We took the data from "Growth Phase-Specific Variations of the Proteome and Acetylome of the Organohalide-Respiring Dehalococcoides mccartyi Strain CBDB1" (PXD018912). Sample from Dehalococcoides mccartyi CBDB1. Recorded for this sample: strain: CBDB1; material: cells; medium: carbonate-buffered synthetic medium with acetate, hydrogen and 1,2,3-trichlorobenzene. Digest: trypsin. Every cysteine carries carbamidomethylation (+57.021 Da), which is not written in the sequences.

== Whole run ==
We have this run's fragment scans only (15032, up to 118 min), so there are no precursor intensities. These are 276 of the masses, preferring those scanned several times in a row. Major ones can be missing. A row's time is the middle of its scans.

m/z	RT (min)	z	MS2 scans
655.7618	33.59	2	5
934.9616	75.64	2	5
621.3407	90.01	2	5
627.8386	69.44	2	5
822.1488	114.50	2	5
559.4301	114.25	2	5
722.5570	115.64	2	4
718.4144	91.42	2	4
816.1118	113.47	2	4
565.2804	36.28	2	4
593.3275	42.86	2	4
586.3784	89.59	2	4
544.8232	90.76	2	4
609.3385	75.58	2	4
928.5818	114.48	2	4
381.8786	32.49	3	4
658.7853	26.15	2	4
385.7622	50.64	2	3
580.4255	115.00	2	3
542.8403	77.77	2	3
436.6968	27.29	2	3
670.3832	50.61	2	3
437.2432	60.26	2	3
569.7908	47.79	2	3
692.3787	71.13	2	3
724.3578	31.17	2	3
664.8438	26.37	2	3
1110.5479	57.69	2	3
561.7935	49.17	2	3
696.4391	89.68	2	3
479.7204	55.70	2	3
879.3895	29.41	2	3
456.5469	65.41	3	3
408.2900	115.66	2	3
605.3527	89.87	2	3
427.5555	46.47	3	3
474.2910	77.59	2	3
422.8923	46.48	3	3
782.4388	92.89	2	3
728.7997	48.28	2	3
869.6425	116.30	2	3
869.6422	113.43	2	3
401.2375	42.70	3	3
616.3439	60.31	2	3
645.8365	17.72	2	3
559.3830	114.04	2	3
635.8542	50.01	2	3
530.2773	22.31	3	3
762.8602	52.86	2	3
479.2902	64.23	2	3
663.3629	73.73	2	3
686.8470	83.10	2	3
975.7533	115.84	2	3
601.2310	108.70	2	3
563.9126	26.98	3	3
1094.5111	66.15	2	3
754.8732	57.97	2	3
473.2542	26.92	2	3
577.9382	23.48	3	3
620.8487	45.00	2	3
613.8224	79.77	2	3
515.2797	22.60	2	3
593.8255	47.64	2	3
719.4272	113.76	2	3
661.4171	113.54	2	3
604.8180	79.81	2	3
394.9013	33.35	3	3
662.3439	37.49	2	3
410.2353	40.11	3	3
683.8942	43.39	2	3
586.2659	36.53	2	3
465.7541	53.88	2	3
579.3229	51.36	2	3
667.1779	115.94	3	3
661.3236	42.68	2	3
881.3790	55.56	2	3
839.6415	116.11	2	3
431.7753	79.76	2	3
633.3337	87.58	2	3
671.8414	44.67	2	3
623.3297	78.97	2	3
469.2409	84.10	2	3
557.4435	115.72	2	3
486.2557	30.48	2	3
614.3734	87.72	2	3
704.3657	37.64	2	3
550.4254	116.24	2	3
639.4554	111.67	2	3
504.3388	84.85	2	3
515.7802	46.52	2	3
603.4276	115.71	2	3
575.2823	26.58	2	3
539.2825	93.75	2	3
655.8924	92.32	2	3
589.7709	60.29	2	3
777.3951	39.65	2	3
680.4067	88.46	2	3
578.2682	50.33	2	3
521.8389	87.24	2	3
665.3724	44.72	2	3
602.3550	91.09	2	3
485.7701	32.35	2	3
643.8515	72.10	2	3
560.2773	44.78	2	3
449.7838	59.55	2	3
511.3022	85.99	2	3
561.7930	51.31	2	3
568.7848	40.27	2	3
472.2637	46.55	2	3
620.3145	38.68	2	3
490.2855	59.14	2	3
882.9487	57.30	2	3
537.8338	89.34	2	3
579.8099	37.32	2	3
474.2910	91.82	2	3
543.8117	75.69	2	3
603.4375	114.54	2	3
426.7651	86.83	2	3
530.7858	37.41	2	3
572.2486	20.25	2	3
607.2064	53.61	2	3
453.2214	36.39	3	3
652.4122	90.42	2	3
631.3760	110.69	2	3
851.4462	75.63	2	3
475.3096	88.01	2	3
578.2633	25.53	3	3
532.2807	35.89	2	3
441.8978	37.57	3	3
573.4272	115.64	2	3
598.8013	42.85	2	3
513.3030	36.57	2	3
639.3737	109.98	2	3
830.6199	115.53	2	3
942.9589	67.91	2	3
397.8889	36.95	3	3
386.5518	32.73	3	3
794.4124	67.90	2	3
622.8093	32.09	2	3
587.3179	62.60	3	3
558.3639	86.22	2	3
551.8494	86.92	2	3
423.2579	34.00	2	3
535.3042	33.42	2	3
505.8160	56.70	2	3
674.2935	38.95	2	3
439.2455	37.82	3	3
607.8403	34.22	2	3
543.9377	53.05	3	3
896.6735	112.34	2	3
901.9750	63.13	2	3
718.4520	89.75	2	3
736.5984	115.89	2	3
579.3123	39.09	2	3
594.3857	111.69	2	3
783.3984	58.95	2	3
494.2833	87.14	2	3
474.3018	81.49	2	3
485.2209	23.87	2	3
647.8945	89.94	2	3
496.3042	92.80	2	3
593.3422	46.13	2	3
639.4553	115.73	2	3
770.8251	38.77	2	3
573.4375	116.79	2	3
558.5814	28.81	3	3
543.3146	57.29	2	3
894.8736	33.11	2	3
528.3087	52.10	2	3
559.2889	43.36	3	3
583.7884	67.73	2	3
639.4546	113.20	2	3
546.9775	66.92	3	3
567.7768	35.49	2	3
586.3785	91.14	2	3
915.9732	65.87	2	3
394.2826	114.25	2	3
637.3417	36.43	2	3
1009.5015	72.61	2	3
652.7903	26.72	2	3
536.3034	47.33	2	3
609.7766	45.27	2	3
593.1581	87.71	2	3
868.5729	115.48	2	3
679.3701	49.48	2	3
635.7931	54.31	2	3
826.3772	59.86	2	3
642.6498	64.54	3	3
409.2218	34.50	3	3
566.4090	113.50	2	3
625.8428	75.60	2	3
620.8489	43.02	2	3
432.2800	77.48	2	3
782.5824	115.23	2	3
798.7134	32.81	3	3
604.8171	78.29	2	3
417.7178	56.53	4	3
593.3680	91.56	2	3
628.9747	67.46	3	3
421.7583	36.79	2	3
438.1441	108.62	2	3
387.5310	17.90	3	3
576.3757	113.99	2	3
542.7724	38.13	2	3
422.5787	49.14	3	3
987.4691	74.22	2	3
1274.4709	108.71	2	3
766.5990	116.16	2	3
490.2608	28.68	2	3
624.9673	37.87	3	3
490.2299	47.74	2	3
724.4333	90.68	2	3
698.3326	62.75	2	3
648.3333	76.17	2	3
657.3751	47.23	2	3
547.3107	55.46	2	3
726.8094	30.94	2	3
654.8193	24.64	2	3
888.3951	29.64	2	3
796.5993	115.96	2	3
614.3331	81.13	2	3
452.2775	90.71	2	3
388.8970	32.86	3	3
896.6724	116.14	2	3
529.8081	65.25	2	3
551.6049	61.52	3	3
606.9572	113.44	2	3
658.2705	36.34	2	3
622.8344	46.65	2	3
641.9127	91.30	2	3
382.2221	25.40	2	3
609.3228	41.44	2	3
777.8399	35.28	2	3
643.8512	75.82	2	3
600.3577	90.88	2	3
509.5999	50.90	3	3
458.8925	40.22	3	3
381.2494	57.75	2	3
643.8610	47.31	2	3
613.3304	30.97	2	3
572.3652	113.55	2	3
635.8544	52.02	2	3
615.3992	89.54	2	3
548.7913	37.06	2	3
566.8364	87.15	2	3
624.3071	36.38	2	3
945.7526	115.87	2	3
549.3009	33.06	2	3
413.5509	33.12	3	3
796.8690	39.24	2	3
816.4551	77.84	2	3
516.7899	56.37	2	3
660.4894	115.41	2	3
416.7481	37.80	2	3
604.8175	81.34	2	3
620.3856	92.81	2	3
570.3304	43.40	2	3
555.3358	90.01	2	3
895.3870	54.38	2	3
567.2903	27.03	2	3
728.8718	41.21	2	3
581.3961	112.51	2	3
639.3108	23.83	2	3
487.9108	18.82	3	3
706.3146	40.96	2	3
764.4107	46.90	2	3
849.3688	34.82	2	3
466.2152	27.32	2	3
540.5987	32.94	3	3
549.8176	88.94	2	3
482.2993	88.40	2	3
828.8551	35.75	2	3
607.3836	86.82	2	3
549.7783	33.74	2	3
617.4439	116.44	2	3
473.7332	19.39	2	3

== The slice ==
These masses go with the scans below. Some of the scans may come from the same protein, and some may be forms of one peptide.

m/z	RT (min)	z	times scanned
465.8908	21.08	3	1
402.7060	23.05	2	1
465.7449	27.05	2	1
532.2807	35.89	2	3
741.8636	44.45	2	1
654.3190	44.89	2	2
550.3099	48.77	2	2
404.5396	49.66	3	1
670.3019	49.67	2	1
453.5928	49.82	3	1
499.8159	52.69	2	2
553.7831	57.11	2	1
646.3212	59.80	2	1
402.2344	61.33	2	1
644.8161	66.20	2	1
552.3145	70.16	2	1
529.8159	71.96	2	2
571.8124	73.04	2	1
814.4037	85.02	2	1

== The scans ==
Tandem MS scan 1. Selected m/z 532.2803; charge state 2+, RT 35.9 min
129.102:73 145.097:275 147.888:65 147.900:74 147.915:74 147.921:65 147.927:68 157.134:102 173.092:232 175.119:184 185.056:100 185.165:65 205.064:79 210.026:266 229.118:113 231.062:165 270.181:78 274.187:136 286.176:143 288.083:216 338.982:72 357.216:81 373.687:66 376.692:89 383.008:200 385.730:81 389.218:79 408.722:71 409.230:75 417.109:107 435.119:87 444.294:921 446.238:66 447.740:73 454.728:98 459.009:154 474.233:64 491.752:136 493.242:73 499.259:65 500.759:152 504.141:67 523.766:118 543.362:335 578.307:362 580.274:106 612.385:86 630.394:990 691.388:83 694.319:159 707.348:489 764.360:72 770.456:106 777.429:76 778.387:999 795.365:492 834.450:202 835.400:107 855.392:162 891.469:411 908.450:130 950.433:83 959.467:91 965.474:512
Leading candidate: TAIAEGQFAR (very strong)
Protein: DNA-directed RNA polymerase subunit beta' (rpoC, Q3ZX00)
Annotated peaks:
  175.119 y1 +R
  578.307 y5
  707.348 y6 +E
  778.387 y7 +A
  891.469 y8 +I
  446.238 y8^2+
  173.092 b2 +TA
  286.176 b3 +I
  357.216 b4 +A
  145.097 a2
  523.766 p-17^2+

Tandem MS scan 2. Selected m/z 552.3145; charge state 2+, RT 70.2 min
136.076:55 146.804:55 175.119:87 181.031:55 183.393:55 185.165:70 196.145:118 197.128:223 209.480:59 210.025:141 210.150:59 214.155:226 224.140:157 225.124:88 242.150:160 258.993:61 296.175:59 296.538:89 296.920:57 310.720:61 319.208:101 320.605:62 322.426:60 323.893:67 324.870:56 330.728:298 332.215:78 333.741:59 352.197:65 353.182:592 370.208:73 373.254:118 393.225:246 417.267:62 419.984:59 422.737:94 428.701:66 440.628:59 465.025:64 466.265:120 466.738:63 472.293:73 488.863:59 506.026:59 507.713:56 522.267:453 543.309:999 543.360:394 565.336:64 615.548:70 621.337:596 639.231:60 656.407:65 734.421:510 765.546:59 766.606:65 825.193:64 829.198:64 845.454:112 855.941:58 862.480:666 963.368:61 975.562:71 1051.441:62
Leading candidate: QLQLVEAFR (very strong)
Protein: DNA-directed RNA polymerase subunit beta' (rpoC, Q3ZX00)
Annotated peaks:
  175.119 y1 +R
  393.225 y3 +AF
  522.267 y4 +E
  621.337 y5 +V
  734.421 y6 +L
  862.480 y7 +Q
  975.562 y8 +L
  242.150 b2 +QL
  370.208 b3 +Q
  845.454 y7-17
  422.737 y7-18^2+
  224.140 b2-18
  225.124 b2-17
  352.197 b3-18
  353.182 b3-17
  466.265 b4-17
  565.336 b5-17
  214.155 a2
  543.309 p-18^2+

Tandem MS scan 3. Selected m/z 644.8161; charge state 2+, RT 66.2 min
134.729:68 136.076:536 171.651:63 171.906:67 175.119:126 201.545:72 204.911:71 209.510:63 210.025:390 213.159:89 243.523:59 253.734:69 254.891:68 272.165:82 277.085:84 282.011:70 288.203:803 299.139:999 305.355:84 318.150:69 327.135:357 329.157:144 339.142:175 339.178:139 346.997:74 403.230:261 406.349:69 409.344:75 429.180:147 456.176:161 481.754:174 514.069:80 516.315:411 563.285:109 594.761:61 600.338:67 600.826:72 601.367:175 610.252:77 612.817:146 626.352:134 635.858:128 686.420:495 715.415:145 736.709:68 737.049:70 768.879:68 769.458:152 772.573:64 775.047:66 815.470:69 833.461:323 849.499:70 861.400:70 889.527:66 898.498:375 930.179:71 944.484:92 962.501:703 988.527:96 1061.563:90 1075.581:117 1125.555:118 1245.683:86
Leading candidate: YYEM(+15.99)GIIDLR (very strong)
Protein: DNA-directed RNA polymerase subunit beta' (rpoC, Q3ZX00)
Annotated peaks:
  175.119 y1 +R
  288.203 y2 +L
  403.230 y3 +D
  516.315 y4 +I
  686.420 y6 +GI
  833.461 y7 +M(+15.99)
  962.501 y8 +E
  481.754 y8^2+
  1125.555 y9 +Y
  563.285 y9^2+
  327.135 b2 +YY
  456.176 b3 +E
  769.458 y7-64
  898.498 y8-64
  944.484 y8-18
  1061.563 y9-64
  299.139 a2
  612.817 p-64^2+
  277.085 int(EM(+15.99))
  318.150 int(M(+15.99)GI)
  136.076 imm Y

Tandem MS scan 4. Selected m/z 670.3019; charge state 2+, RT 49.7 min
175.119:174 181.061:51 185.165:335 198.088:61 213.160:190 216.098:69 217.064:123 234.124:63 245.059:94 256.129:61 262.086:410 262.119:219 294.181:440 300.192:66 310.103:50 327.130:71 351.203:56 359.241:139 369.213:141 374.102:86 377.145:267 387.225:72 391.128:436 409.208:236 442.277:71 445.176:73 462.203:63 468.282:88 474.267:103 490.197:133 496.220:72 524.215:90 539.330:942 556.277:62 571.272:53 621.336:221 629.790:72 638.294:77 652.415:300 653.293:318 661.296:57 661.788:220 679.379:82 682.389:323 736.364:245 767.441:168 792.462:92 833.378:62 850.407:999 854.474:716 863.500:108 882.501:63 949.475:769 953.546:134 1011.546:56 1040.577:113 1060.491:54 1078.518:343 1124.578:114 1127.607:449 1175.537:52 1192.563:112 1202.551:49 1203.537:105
Leading candidate: M(+15.99)NEVNDFDAIR (very strong)
Protein: DNA-directed RNA polymerase subunit beta' (rpoC, Q3ZX00)
Annotated peaks:
  175.119 y1 +R
  359.241 y3 +AI
  474.267 y4 +D
  621.336 y5 +F
  736.364 y6 +D
  850.407 y7 +N
  949.475 y8 +V
  1078.518 y9 +E
  1192.563 y10 +N
  262.086 b2 +M(+15.99)N
  391.128 b3 +E
  490.197 b4 +V
  833.378 y7-17
  1175.537 y10-17
  198.088 b2-64
  245.059 b2-17
  327.130 b3-64
  374.102 b3-17
  462.203 a4
  661.296 p-18^2+
  661.788 p-17^2+
  377.145 int(NDF)

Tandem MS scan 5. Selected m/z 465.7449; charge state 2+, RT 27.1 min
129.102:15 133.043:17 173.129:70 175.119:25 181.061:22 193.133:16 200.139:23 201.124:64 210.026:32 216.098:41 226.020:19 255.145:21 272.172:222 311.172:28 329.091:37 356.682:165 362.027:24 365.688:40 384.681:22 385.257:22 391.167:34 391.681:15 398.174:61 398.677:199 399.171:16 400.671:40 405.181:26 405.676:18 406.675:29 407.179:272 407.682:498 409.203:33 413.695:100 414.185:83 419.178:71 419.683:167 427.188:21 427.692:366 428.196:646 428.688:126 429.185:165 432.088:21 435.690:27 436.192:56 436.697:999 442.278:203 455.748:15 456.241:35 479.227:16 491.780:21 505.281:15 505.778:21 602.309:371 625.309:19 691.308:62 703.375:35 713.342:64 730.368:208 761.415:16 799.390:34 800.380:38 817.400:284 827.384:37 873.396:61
Leading candidate: LSQCGLPR (very strong)
Protein: DNA-directed RNA polymerase subunit beta' (rpoC, Q3ZX00)
Annotated peaks:
  175.119 y1 +R
  272.172 y2 +P
  385.257 y3 +L
  442.278 y4 +G
  602.309 y5 +C
  730.368 y6 +Q
  365.688 y6^2+
  817.400 y7 +S
  409.203 y7^2+
  201.124 b2 +LS
  255.145 y2-17
  713.342 y6-17
  799.390 y7-18
  800.380 y7-17
  311.172 b3-18
  173.129 a2
  428.196 int(CGLP)
  133.043 imm C(cam)

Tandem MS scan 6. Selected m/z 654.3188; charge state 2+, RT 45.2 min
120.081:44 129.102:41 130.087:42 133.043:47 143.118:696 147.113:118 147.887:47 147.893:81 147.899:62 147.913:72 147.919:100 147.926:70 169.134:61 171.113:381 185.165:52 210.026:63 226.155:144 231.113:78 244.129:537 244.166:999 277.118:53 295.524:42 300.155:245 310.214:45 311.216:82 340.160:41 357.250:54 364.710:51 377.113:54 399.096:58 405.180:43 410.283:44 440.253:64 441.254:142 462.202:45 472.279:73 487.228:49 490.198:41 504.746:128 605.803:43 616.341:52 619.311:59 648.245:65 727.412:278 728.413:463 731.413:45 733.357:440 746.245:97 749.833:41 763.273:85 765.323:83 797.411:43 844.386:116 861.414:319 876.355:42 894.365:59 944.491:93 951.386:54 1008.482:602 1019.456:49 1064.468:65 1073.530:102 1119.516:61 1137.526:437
Leading candidate: AVEFQNM(+15.99)DIPK (very strong)
Protein: DNA-directed RNA polymerase subunit beta' (rpoC, Q3ZX00)
Annotated peaks:
  147.113 y1 +K
  244.166 y2 +P
  357.250 y3 +I
  472.279 y4 +D
  619.311 y5 +M(+15.99)
  733.357 y6 +N
  861.414 y7 +Q
  1008.482 y8 +F
  504.746 y8^2+
  1137.526 y9 +E
  171.113 b2 +AV
  300.155 b3 +E
  951.386 b8
  1064.468 b9 +I
  129.102 y1-18
  130.087 y1-17
  226.155 y2-18
  797.411 y7-64
  844.386 y7-17
  1073.530 y9-64
  1119.516 y9-18
  143.118 a2
  277.118 int(EF)
  377.113 int(NM(+15.99)D)
  405.180 int(EFQ)
  490.198 int(NM(+15.99)DI)
  120.081 imm F

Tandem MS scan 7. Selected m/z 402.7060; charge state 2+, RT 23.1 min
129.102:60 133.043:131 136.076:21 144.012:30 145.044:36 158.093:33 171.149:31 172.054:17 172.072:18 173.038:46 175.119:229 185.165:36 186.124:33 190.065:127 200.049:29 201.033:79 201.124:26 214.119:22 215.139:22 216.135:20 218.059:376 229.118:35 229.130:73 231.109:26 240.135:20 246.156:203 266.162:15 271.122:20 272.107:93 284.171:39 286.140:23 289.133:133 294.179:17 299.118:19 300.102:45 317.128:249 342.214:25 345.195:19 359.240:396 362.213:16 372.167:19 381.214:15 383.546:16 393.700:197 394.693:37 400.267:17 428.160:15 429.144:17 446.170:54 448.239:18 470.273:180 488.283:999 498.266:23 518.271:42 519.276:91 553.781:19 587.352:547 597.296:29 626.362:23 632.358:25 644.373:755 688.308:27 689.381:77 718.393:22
Leading candidate: CGVEIAR (very strong)
Protein: DNA-directed RNA polymerase subunit beta' (rpoC, Q3ZX00)
Annotated peaks:
  175.119 y1 +R
  246.156 y2 +A
  359.240 y3 +I
  488.283 y4 +E
  587.352 y5 +V
  294.179 y5^2+
  644.373 y6 +G
  218.059 b2 +CG
  317.128 b3 +V
  446.170 b4 +E
  158.093 y1-17
  229.130 y2-17
  342.214 y3-17
  470.273 y4-18
  626.362 y6-18
  200.049 b2-18
  299.118 b3-18
  428.160 b4-18
  133.043 a1
  190.065 a2
  289.133 a3
  393.700 p-18^2+
  201.124 int(VE-28)
  229.118 int(VE)
  286.140 int(GVE)

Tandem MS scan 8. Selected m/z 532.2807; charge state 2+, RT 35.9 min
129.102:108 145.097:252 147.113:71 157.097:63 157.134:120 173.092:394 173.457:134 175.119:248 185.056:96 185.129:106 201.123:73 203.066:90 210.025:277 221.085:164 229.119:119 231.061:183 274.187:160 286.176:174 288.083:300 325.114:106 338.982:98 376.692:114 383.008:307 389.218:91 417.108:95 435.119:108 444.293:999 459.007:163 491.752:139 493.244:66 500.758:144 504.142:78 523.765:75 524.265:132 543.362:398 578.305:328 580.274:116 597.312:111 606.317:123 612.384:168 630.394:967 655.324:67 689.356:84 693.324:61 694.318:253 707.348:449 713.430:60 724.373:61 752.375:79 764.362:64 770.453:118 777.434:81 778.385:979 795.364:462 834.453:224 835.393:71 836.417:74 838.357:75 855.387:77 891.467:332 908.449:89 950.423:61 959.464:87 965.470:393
The same precursor as scan 1 and at about the same time. Shared peaks include scan 1's b2, b3, y1, y5, y6, y7 and y8.
Leading candidate: TAIAEGQFAR (very strong)
Protein: DNA-directed RNA polymerase subunit beta' (rpoC, Q3ZX00)
Annotated peaks:
  175.119 y1 +R
  578.305 y5
  707.348 y6 +E
  778.385 y7 +A
  891.467 y8 +I
  173.092 b2 +TA
  286.176 b3 +I
  145.097 a2
  523.765 p-17^2+

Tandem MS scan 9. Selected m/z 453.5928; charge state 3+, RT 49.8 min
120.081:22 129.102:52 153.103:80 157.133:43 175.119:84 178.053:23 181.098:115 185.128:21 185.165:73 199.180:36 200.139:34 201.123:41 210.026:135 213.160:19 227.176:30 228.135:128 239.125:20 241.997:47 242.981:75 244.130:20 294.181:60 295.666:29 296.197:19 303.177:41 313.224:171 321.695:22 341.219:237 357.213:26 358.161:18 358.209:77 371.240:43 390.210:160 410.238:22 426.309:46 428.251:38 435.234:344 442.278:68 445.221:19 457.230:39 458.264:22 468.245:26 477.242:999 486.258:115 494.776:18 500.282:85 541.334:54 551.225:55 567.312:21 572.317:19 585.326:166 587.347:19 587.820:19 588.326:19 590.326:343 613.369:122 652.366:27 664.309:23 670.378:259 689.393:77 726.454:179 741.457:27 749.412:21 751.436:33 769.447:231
Leading candidate: AIKDLEVISSQR (very strong)
Protein: DNA-directed RNA polymerase subunit beta' (rpoC, Q3ZX00)
Annotated peaks:
  175.119 y1 +R
  303.177 y2 +Q
  390.210 y3 +S
  477.242 y4 +S
  239.125 y4^2+
  590.326 y5 +I
  295.666 y5^2+
  689.393 y6 +V
  587.820 y10^2+
  185.128 b2 +AI
  313.224 b3 +K
  428.251 b4 +D
  541.334 b5 +L
  670.378 b6 +E
  769.447 b7 +V
  572.317 y5-18
  296.197 b3-17
  410.238 b4-18
  652.366 b6-18
  751.436 b7-18
  157.133 a2
  185.165 int(VI-28)
  201.123 int(IS)
  213.160 int(VI)
  244.130 int(KD)
  357.213 int(IKD)
  358.161 int(DLE)
  457.230 int(DLEV)
  486.258 int(KDLE)
  588.326 y10^2+ iso1

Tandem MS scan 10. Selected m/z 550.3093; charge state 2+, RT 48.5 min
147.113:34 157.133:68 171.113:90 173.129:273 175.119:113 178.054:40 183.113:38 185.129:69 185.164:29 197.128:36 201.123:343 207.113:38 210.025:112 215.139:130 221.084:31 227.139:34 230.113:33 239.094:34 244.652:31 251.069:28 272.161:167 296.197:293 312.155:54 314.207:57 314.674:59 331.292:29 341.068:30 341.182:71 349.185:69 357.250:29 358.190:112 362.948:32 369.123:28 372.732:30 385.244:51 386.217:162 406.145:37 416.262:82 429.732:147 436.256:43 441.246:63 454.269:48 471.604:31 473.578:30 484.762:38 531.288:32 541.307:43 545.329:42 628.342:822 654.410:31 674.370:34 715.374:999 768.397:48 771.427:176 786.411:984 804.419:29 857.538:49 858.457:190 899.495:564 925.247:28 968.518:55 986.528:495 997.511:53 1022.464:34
Leading candidate: ISLASPDQIR (very strong)
Protein: DNA-directed RNA polymerase subunit beta' (rpoC, Q3ZX00)
Annotated peaks:
  175.119 y1 +R
  416.262 y3 +QI
  531.288 y4 +D
  628.342 y5 +P
  314.674 y5^2+
  715.374 y6 +S
  358.190 y6^2+
  786.411 y7 +A
  899.495 y8 +L
  986.528 y9 +S
  201.123 b2 +IS
  314.207 b3 +L
  385.244 b4 +A
  349.185 y6-18^2+
  768.397 y7-18
  441.246 y8-18^2+
  968.518 y9-18
  484.762 y9-18^2+
  183.113 b2-18
  296.197 b3-18
  454.269 b5-18
  173.129 a2
  357.250 a4
  541.307 p-18^2+
  157.133 int(LA-28)
  185.129 int(LA)
  272.161 int(SLA)

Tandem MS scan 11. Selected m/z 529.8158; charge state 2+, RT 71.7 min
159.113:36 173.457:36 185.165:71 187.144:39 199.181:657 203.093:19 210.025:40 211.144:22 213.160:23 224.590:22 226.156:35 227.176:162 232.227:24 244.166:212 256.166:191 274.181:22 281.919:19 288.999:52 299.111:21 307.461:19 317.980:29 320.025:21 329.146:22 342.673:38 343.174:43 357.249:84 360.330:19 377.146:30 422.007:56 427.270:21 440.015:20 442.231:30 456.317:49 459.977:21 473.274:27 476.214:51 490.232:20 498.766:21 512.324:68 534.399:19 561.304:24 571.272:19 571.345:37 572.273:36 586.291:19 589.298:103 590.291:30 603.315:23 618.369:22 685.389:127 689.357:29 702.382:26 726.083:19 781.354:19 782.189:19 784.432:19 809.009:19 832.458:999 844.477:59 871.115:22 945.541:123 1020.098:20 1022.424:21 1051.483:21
Leading candidate: IIFNDVLPK (very strong)
Protein: DNA-directed RNA polymerase subunit beta' (rpoC, Q3ZX00)
Annotated peaks:
  244.166 y2 +PK
  357.249 y3 +L
  456.317 y4 +V
  571.345 y5 +D
  685.389 y6 +N
  832.458 y7 +F
  945.541 y8 +I
  473.274 y8^2+
  227.176 b2 +II
  603.315 b5 +FND
  702.382 b6 +V
  226.156 y2-18
  586.291 b5-17
  199.181 a2
  185.165 int(VL-28)
  211.144 int(LP)
  213.160 int(VL)
  329.146 int(NDV)
  377.146 int(FND)
  442.231 int(NDVL)
  476.214 int(FNDV)
  490.232 int(IFND)

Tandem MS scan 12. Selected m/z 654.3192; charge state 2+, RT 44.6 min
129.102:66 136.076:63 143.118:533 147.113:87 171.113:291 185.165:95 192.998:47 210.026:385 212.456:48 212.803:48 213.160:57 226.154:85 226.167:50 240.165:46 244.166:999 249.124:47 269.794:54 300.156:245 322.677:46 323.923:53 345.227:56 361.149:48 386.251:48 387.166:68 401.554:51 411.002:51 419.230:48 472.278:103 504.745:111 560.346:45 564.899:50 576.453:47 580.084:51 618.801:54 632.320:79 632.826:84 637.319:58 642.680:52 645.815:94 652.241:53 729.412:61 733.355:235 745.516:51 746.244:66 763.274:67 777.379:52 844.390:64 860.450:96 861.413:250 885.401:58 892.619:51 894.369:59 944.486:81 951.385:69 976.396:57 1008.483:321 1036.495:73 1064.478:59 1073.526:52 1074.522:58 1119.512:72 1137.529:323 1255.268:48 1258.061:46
The same precursor as scan 6. Shared peaks include scan 6's y1, y2, y4, y6, y7, y8, y8^2+ and y9.
Leading candidate: AVEFQNM(+15.99)DIPK (very strong)
Protein: DNA-directed RNA polymerase subunit beta' (rpoC, Q3ZX00)
Annotated peaks:
  147.113 y1 +K
  244.166 y2 +P
  472.278 y4 +DI
  733.355 y6 +NM(+15.99)
  861.413 y7 +Q
  1008.483 y8 +F
  504.745 y8^2+
  1137.529 y9 +E
  618.801 y10^2+ +V
  171.113 b2 +AV
  300.156 b3 +E
  951.385 b8
  1064.478 b9 +I
  129.102 y1-18
  226.154 y2-18
  844.390 y7-17
  944.486 y8-64
  1073.526 y9-64
  1119.512 y9-18
  143.118 a2
  1074.522 y9-64 iso1

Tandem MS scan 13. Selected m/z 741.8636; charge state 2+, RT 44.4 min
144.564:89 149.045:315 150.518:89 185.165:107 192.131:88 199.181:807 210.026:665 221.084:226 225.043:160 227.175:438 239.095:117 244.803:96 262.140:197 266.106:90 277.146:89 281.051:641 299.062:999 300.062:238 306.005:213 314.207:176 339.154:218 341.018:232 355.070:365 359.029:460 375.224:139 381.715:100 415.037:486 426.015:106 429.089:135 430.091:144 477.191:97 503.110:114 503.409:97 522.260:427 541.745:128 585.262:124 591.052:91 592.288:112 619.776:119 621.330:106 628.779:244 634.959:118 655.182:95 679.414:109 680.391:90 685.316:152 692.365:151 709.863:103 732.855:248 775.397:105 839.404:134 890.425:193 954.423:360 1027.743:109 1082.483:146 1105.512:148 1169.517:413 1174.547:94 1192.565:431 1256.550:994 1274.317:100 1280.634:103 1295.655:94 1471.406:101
Leading candidate: ILSSQDM(+15.99)AVM(+15.99)LDK (very strong)
Protein: DNA-directed RNA polymerase subunit beta' (rpoC, Q3ZX00)
Annotated peaks:
  262.140 y2 +DK
  375.224 y3 +L
  522.260 y4 +M(+15.99)
  621.330 y5 +V
  692.365 y6 +A
  839.404 y7 +M(+15.99)
  954.423 y8 +D
  1082.483 y9 +Q
  541.745 y9^2+
  1169.517 y10 +S
  585.262 y10^2+
  1256.550 y11 +S
  628.779 y11^2+
  685.316 y12^2+ +L
  227.175 b2 +IL
  314.207 b3 +S
  775.397 y7-64
  890.425 y8-64
  1105.512 y10-64
  619.776 y11-18^2+
  199.181 a2
  709.863 p-64^2+
  732.855 p-18^2+

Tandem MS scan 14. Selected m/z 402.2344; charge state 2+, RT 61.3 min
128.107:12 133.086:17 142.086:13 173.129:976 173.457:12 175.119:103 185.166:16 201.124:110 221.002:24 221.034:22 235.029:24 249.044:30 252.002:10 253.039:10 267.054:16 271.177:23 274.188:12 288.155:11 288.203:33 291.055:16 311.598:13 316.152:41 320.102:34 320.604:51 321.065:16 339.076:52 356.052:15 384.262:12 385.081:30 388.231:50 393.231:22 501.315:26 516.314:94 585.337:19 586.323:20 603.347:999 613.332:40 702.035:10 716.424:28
Leading candidate: SLSDLLR (very strong)
Protein: DNA-directed RNA polymerase subunit beta' (rpoC, Q3ZX00)
Annotated peaks:
  175.119 y1 +R
  288.203 y2 +L
  516.314 y4 +DL
  603.347 y5 +S
  201.124 b2 +SL
  288.155 b3 +S
  271.177 y2-17
  384.262 y3-17
  585.337 y5-18
  586.323 y5-17
  173.129 a2
  393.231 p-18^2+
  316.152 int(LSD)

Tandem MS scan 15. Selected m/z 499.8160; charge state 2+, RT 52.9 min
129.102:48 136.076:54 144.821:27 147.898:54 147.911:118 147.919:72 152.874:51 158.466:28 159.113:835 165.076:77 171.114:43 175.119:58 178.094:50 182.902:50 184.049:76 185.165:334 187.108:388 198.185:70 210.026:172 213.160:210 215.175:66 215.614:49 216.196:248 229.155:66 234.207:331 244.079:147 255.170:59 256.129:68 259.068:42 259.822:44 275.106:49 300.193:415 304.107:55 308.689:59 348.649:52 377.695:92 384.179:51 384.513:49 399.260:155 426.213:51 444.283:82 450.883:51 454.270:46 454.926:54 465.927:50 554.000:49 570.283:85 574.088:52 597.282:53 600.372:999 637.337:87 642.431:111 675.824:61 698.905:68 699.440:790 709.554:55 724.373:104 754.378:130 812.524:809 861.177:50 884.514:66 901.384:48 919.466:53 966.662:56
Leading candidate: SVIVVGPSLK (strong)
Protein: DNA-directed RNA polymerase subunit beta' (rpoC, Q3ZX00)
Annotated peaks:
  444.283 y4
  600.372 y6 +VG
  699.440 y7 +V
  812.524 y8 +I
  187.108 b2 +SV
  300.193 b3 +I
  399.260 b4 +V
  129.102 y1-18
  159.113 a2
  185.165 int(VI-28)
  213.160 int(VI)

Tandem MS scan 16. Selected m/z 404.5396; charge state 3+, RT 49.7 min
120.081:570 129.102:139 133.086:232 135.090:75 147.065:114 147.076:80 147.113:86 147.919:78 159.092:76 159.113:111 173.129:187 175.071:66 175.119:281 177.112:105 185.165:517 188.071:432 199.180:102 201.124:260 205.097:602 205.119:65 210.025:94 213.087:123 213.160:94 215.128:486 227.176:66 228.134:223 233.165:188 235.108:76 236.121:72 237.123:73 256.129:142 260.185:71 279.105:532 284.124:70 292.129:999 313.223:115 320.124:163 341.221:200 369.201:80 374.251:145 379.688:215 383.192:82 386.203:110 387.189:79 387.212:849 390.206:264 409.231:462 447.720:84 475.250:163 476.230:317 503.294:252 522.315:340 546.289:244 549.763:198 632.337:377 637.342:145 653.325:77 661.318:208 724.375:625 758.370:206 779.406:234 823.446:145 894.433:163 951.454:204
Leading candidate: IFGDFEEAKR (very strong)
Protein: DNA-directed RNA polymerase subunit beta' (rpoC, Q3ZX00)
Annotated peaks:
  175.119 y1 +R
  374.251 y3 +AK
  503.294 y4 +E
  632.337 y5 +E
  779.406 y6 +F
  390.206 y6^2+
  894.433 y7 +D
  447.720 y7^2+
  951.454 y8 +G
  476.230 y8^2+
  549.763 y9^2+ +F
  233.165 a2
  320.124 int(FGD)
  120.081 imm F

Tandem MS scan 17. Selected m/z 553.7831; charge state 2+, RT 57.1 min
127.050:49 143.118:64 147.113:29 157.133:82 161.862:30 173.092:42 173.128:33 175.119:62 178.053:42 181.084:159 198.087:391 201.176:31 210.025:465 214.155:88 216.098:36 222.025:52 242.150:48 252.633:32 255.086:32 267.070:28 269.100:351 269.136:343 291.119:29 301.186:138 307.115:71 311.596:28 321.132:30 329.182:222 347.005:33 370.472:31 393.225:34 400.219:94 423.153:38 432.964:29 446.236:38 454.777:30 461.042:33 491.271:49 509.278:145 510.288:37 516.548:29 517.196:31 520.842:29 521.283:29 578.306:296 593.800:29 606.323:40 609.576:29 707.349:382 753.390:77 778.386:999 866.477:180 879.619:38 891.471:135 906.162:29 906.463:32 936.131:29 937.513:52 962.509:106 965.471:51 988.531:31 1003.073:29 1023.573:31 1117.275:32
Compared with scan 8, the neutral mass is about 43.00 Da heavier. Shared peaks include that scan's y1, y5, y6, y7 and y8. Moved by the same mass: that scan's b2 to 216.098, b3 to 329.182.
Leading candidate: (+43.01)-TAIAEGQFAR (strong)
Protein: DNA-directed RNA polymerase subunit beta' (rpoC, Q3ZX00)
Annotated peaks:
  175.119 y1 +R
  393.225 y3 +FA
  521.283 y4 +Q
  578.306 y5 +G
  707.349 y6 +E
  778.386 y7 +A
  891.471 y8 +I
  446.236 y8^2+
  962.509 y9 +A
  216.098 b2 +(+43.01)-TA
  329.182 b3 +I
  400.219 b4 +A
  198.087 b2-18
  301.186 a3

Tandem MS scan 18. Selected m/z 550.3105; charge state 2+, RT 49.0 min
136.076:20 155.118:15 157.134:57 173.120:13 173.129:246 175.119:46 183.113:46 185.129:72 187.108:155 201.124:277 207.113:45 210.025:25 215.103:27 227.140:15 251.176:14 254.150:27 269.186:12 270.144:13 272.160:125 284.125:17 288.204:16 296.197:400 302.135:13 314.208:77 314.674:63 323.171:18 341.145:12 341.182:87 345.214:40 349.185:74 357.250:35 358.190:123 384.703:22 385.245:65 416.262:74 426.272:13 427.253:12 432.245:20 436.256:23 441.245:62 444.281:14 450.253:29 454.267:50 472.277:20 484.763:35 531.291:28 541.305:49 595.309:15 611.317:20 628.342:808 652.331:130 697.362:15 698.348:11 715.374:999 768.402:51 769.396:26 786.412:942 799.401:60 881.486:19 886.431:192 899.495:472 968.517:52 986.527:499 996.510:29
Same precursor as scan 10. Recurring here: that scan's y4, y5, y5^2+, y6, y6^2+, y7, y8 and y9.
Leading candidate: ISLASPDQIR (very strong)
Protein: DNA-directed RNA polymerase subunit beta' (rpoC, Q3ZX00)
Annotated peaks:
  175.119 y1 +R
  288.204 y2 +I
  416.262 y3 +Q
  531.291 y4 +D
  628.342 y5 +P
  314.674 y5^2+
  715.374 y6 +S
  358.190 y6^2+
  786.412 y7 +A
  899.495 y8 +L
  450.253 y8^2+
  986.527 y9 +S
  201.124 b2 +IS
  314.208 b3 +L
  385.245 b4 +A
  472.277 b5 +S
  611.317 y5-17
  697.362 y6-18
  698.348 y6-17
  349.185 y6-18^2+
  768.402 y7-18
  384.703 y7-18^2+
  881.486 y8-18
  441.245 y8-18^2+
  968.517 y9-18
  484.763 y9-18^2+
  183.113 b2-18
  296.197 b3-18
  454.267 b5-18
  173.129 a2
  357.250 a4
  444.281 a5
  541.305 p-18^2+
  157.134 int(LA-28)
  185.129 int(LA)
  254.150 int(SLA-18)
  272.160 int(SLA)
  341.145 int(PDQ)

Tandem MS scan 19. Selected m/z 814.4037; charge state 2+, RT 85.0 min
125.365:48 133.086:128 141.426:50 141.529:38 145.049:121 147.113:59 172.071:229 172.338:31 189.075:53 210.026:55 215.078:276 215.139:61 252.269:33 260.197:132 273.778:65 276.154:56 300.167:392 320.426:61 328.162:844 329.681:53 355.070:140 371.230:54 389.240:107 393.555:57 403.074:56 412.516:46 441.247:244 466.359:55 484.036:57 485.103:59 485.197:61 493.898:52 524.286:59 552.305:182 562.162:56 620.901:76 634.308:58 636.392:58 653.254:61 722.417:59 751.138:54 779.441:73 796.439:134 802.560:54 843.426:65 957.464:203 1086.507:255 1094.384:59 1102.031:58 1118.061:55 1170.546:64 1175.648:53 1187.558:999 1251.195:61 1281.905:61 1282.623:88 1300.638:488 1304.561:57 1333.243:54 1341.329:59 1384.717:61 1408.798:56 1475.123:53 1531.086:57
Leading candidate: (+43.01)-GNLLTENQYYELK (strong)
Protein: DNA-directed RNA polymerase subunit beta' (rpoC, Q3ZX00)
Annotated peaks:
  147.113 y1 +K
  260.197 y2 +L
  389.240 y3 +E
  552.305 y4 +Y
  843.426 y6 +QY
  957.464 y7 +N
  1086.507 y8 +E
  1187.558 y9 +T
  1300.638 y10 +L
  215.078 b2 +(+43.01)-GN
  328.162 b3 +L
  441.247 b4 +L
  371.230 y3-18
  1170.546 y9-17
  1282.623 y10-18
  524.286 b5-18
  300.167 a3
  215.139 int(LT)

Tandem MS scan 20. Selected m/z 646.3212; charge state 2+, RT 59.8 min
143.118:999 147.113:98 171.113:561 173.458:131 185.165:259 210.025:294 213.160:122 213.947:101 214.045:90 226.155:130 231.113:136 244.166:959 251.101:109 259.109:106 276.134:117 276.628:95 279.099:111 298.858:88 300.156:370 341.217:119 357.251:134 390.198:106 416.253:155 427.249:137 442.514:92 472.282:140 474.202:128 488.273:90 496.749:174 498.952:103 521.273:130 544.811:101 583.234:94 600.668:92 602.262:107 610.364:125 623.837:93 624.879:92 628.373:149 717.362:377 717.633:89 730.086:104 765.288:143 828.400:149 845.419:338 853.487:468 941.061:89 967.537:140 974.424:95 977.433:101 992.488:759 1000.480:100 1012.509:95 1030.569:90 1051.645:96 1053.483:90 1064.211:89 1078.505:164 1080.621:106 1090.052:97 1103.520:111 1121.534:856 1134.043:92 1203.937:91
Compared with scan 6, the neutral mass is about 16.00 Da lighter. Recurring here: scan 6's b2, b3, y1, y2, y3 and y4. Shifted by that mass, divided by the ion's charge: scan 6's y6 to 717.362, y7 to 845.419, y8 to 992.488, y8^2+ to 496.749, y9 to 1121.534.
Leading candidate: AVEFQNMDIPK (very strong)
Protein: DNA-directed RNA polymerase subunit beta' (rpoC, Q3ZX00)
Annotated peaks:
  147.113 y1 +K
  244.166 y2 +P
  357.251 y3 +I
  472.282 y4 +D
  717.362 y6 +NM
  845.419 y7 +Q
  992.488 y8 +F
  496.749 y8^2+
  1121.534 y9 +E
  171.113 b2 +AV
  300.156 b3 +E
  226.155 y2-18
  828.400 y7-17
  1103.520 y9-18
  143.118 a2
  276.134 int(FQ)
  474.202 int(NMDI)

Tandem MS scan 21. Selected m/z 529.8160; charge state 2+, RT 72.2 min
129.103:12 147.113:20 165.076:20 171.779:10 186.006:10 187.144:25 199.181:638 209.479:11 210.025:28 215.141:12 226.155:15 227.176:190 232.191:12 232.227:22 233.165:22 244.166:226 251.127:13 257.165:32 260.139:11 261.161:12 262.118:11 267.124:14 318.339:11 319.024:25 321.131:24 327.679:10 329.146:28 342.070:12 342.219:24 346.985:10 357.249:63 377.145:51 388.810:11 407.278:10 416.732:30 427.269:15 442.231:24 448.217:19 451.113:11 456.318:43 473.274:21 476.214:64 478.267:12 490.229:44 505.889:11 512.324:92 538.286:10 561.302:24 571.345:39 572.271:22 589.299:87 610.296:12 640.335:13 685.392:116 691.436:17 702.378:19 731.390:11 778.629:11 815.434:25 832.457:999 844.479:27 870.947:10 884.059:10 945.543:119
Same precursor as scan 11. Recurring here: scan 11's y2, y3, y4, y5, y6, y7, y8 and y8^2+.
Leading candidate: IIFNDVLPK (very strong)
Protein: DNA-directed RNA polymerase subunit beta' (rpoC, Q3ZX00)
Annotated peaks:
  147.113 y1 +K
  244.166 y2 +P
  357.249 y3 +L
  456.318 y4 +V
  571.345 y5 +D
  685.392 y6 +N
  832.457 y7 +F
  416.732 y7^2+
  945.543 y8 +I
  473.274 y8^2+
  227.176 b2 +II
  702.378 b6
  129.103 y1-18
  226.155 y2-18
  815.434 y7-17
  199.181 a2
  233.165 int(IF-28)
  261.161 int(IF)
  262.118 int(FN)
  329.146 int(NDV)
  377.145 int(FND)
  442.231 int(NDVL)
  476.214 int(FNDV)
  490.229 int(IFND)

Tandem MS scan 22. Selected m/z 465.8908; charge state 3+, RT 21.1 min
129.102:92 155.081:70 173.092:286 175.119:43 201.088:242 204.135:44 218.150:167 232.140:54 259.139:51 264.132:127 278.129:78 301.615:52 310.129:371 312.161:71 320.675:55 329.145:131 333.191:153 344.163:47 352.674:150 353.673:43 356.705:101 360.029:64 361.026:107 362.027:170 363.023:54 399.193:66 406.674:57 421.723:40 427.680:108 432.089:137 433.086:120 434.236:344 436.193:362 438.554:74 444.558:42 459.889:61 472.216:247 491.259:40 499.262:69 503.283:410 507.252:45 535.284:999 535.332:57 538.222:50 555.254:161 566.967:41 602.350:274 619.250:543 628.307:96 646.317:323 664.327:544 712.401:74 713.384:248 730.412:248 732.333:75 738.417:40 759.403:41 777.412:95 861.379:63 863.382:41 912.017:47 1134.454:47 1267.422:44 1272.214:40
Leading candidate: DGKGNM(+15.99)LETTTGR (very strong)
Protein: DNA-directed RNA polymerase subunit beta' (rpoC, Q3ZX00)
Annotated peaks:
  175.119 y1 +R
  232.140 y2 +G
  333.191 y3 +T
  434.236 y4 +T
  535.284 y5 +T
  664.327 y6 +E
  777.412 y7 +L
  472.216 b5
  619.250 b6 +M(+15.99)
  310.129 b6^2+
  732.333 b7 +L
  861.379 b8 +E
  259.139 y5-18^2+
  646.317 y6-18
  759.403 y7-18
  555.254 b6-64
  301.615 b6-17^2+
  444.558 p-64^3+
  459.889 p-18^3+

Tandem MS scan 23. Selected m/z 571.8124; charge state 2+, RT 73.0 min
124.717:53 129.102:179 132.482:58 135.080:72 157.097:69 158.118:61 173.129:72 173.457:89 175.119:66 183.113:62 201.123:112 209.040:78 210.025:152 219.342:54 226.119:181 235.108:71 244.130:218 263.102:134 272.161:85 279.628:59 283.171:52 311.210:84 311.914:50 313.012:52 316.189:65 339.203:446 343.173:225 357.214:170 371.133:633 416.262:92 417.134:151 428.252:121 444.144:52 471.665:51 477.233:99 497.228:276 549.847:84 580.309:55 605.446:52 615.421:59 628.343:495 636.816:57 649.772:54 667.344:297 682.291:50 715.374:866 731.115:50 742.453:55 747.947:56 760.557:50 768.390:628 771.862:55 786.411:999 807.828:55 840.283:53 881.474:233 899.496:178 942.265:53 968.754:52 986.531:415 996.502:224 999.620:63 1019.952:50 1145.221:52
Against scan 18, this peptide measures about 43.00 Da heavier. Recurring here: that scan's y1, y3, y5, y6, y7, y8 and y9. Shifted by that mass: that scan's b2 to 244.130, b3 to 357.214, b4 to 428.252.
Leading candidate: (+43.01)-ISLASPDQIR (strong)
Protein: DNA-directed RNA polymerase subunit beta' (rpoC, Q3ZX00)
Annotated peaks:
  175.119 y1 +R
  416.262 y3 +QI
  628.343 y5 +PD
  715.374 y6 +S
  786.411 y7 +A
  899.496 y8 +L
  986.531 y9 +S
  157.097 b1 +(+43.01)-I
  244.130 b2 +S
  357.214 b3 +L
  428.252 b4 +A
  226.119 b2-18
  339.203 b3-18
  129.102 a1
  173.129 int(SL-28)
  183.113 int(SL-18)
  201.123 int(SL)
  272.161 int(SLA)

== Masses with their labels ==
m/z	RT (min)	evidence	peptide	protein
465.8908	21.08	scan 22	DGKGNM(+15.99)LETTTGR	rpoC
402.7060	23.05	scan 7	CGVEIAR	rpoC
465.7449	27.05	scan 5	LSQCGLPR	rpoC
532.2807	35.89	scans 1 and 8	TAIAEGQFAR	rpoC
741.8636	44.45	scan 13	ILSSQDM(+15.99)AVM(+15.99)LDK	rpoC
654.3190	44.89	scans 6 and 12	AVEFQNM(+15.99)DIPK	rpoC
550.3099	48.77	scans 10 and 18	ISLASPDQIR	rpoC
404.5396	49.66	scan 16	IFGDFEEAKR	rpoC
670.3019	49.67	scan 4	M(+15.99)NEVNDFDAIR	rpoC
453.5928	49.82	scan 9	AIKDLEVISSQR	rpoC
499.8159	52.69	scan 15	SVIVVGPSLK	rpoC
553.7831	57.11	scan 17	(+43.01)-TAIAEGQFAR	rpoC
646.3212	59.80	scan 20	AVEFQNMDIPK	rpoC
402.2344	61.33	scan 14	SLSDLLR	rpoC
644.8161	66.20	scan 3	YYEM(+15.99)GIIDLR	rpoC
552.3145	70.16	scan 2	QLQLVEAFR	rpoC
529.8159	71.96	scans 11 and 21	IIFNDVLPK	rpoC
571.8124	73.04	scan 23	(+43.01)-ISLASPDQIR	rpoC
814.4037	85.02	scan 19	(+43.01)-GNLLTENQYYELK	rpoC

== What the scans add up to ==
- Scans 1, 2, 3, 4, 5, 6, 7, 8, 9, 10, 11, 12, 13, 14, 15, 16, 17, 18, 19, 20, 21, 22 and 23: 16 peptides of DNA-directed RNA polymerase subunit beta' (rpoC, Q3ZX00). These scans cover residues 1-21, 78-84, 147-158, 214-226, 276-284, 382-388, 409-426, 582-601, 608-640, 653-665 and 703-712 of its 1295 residues.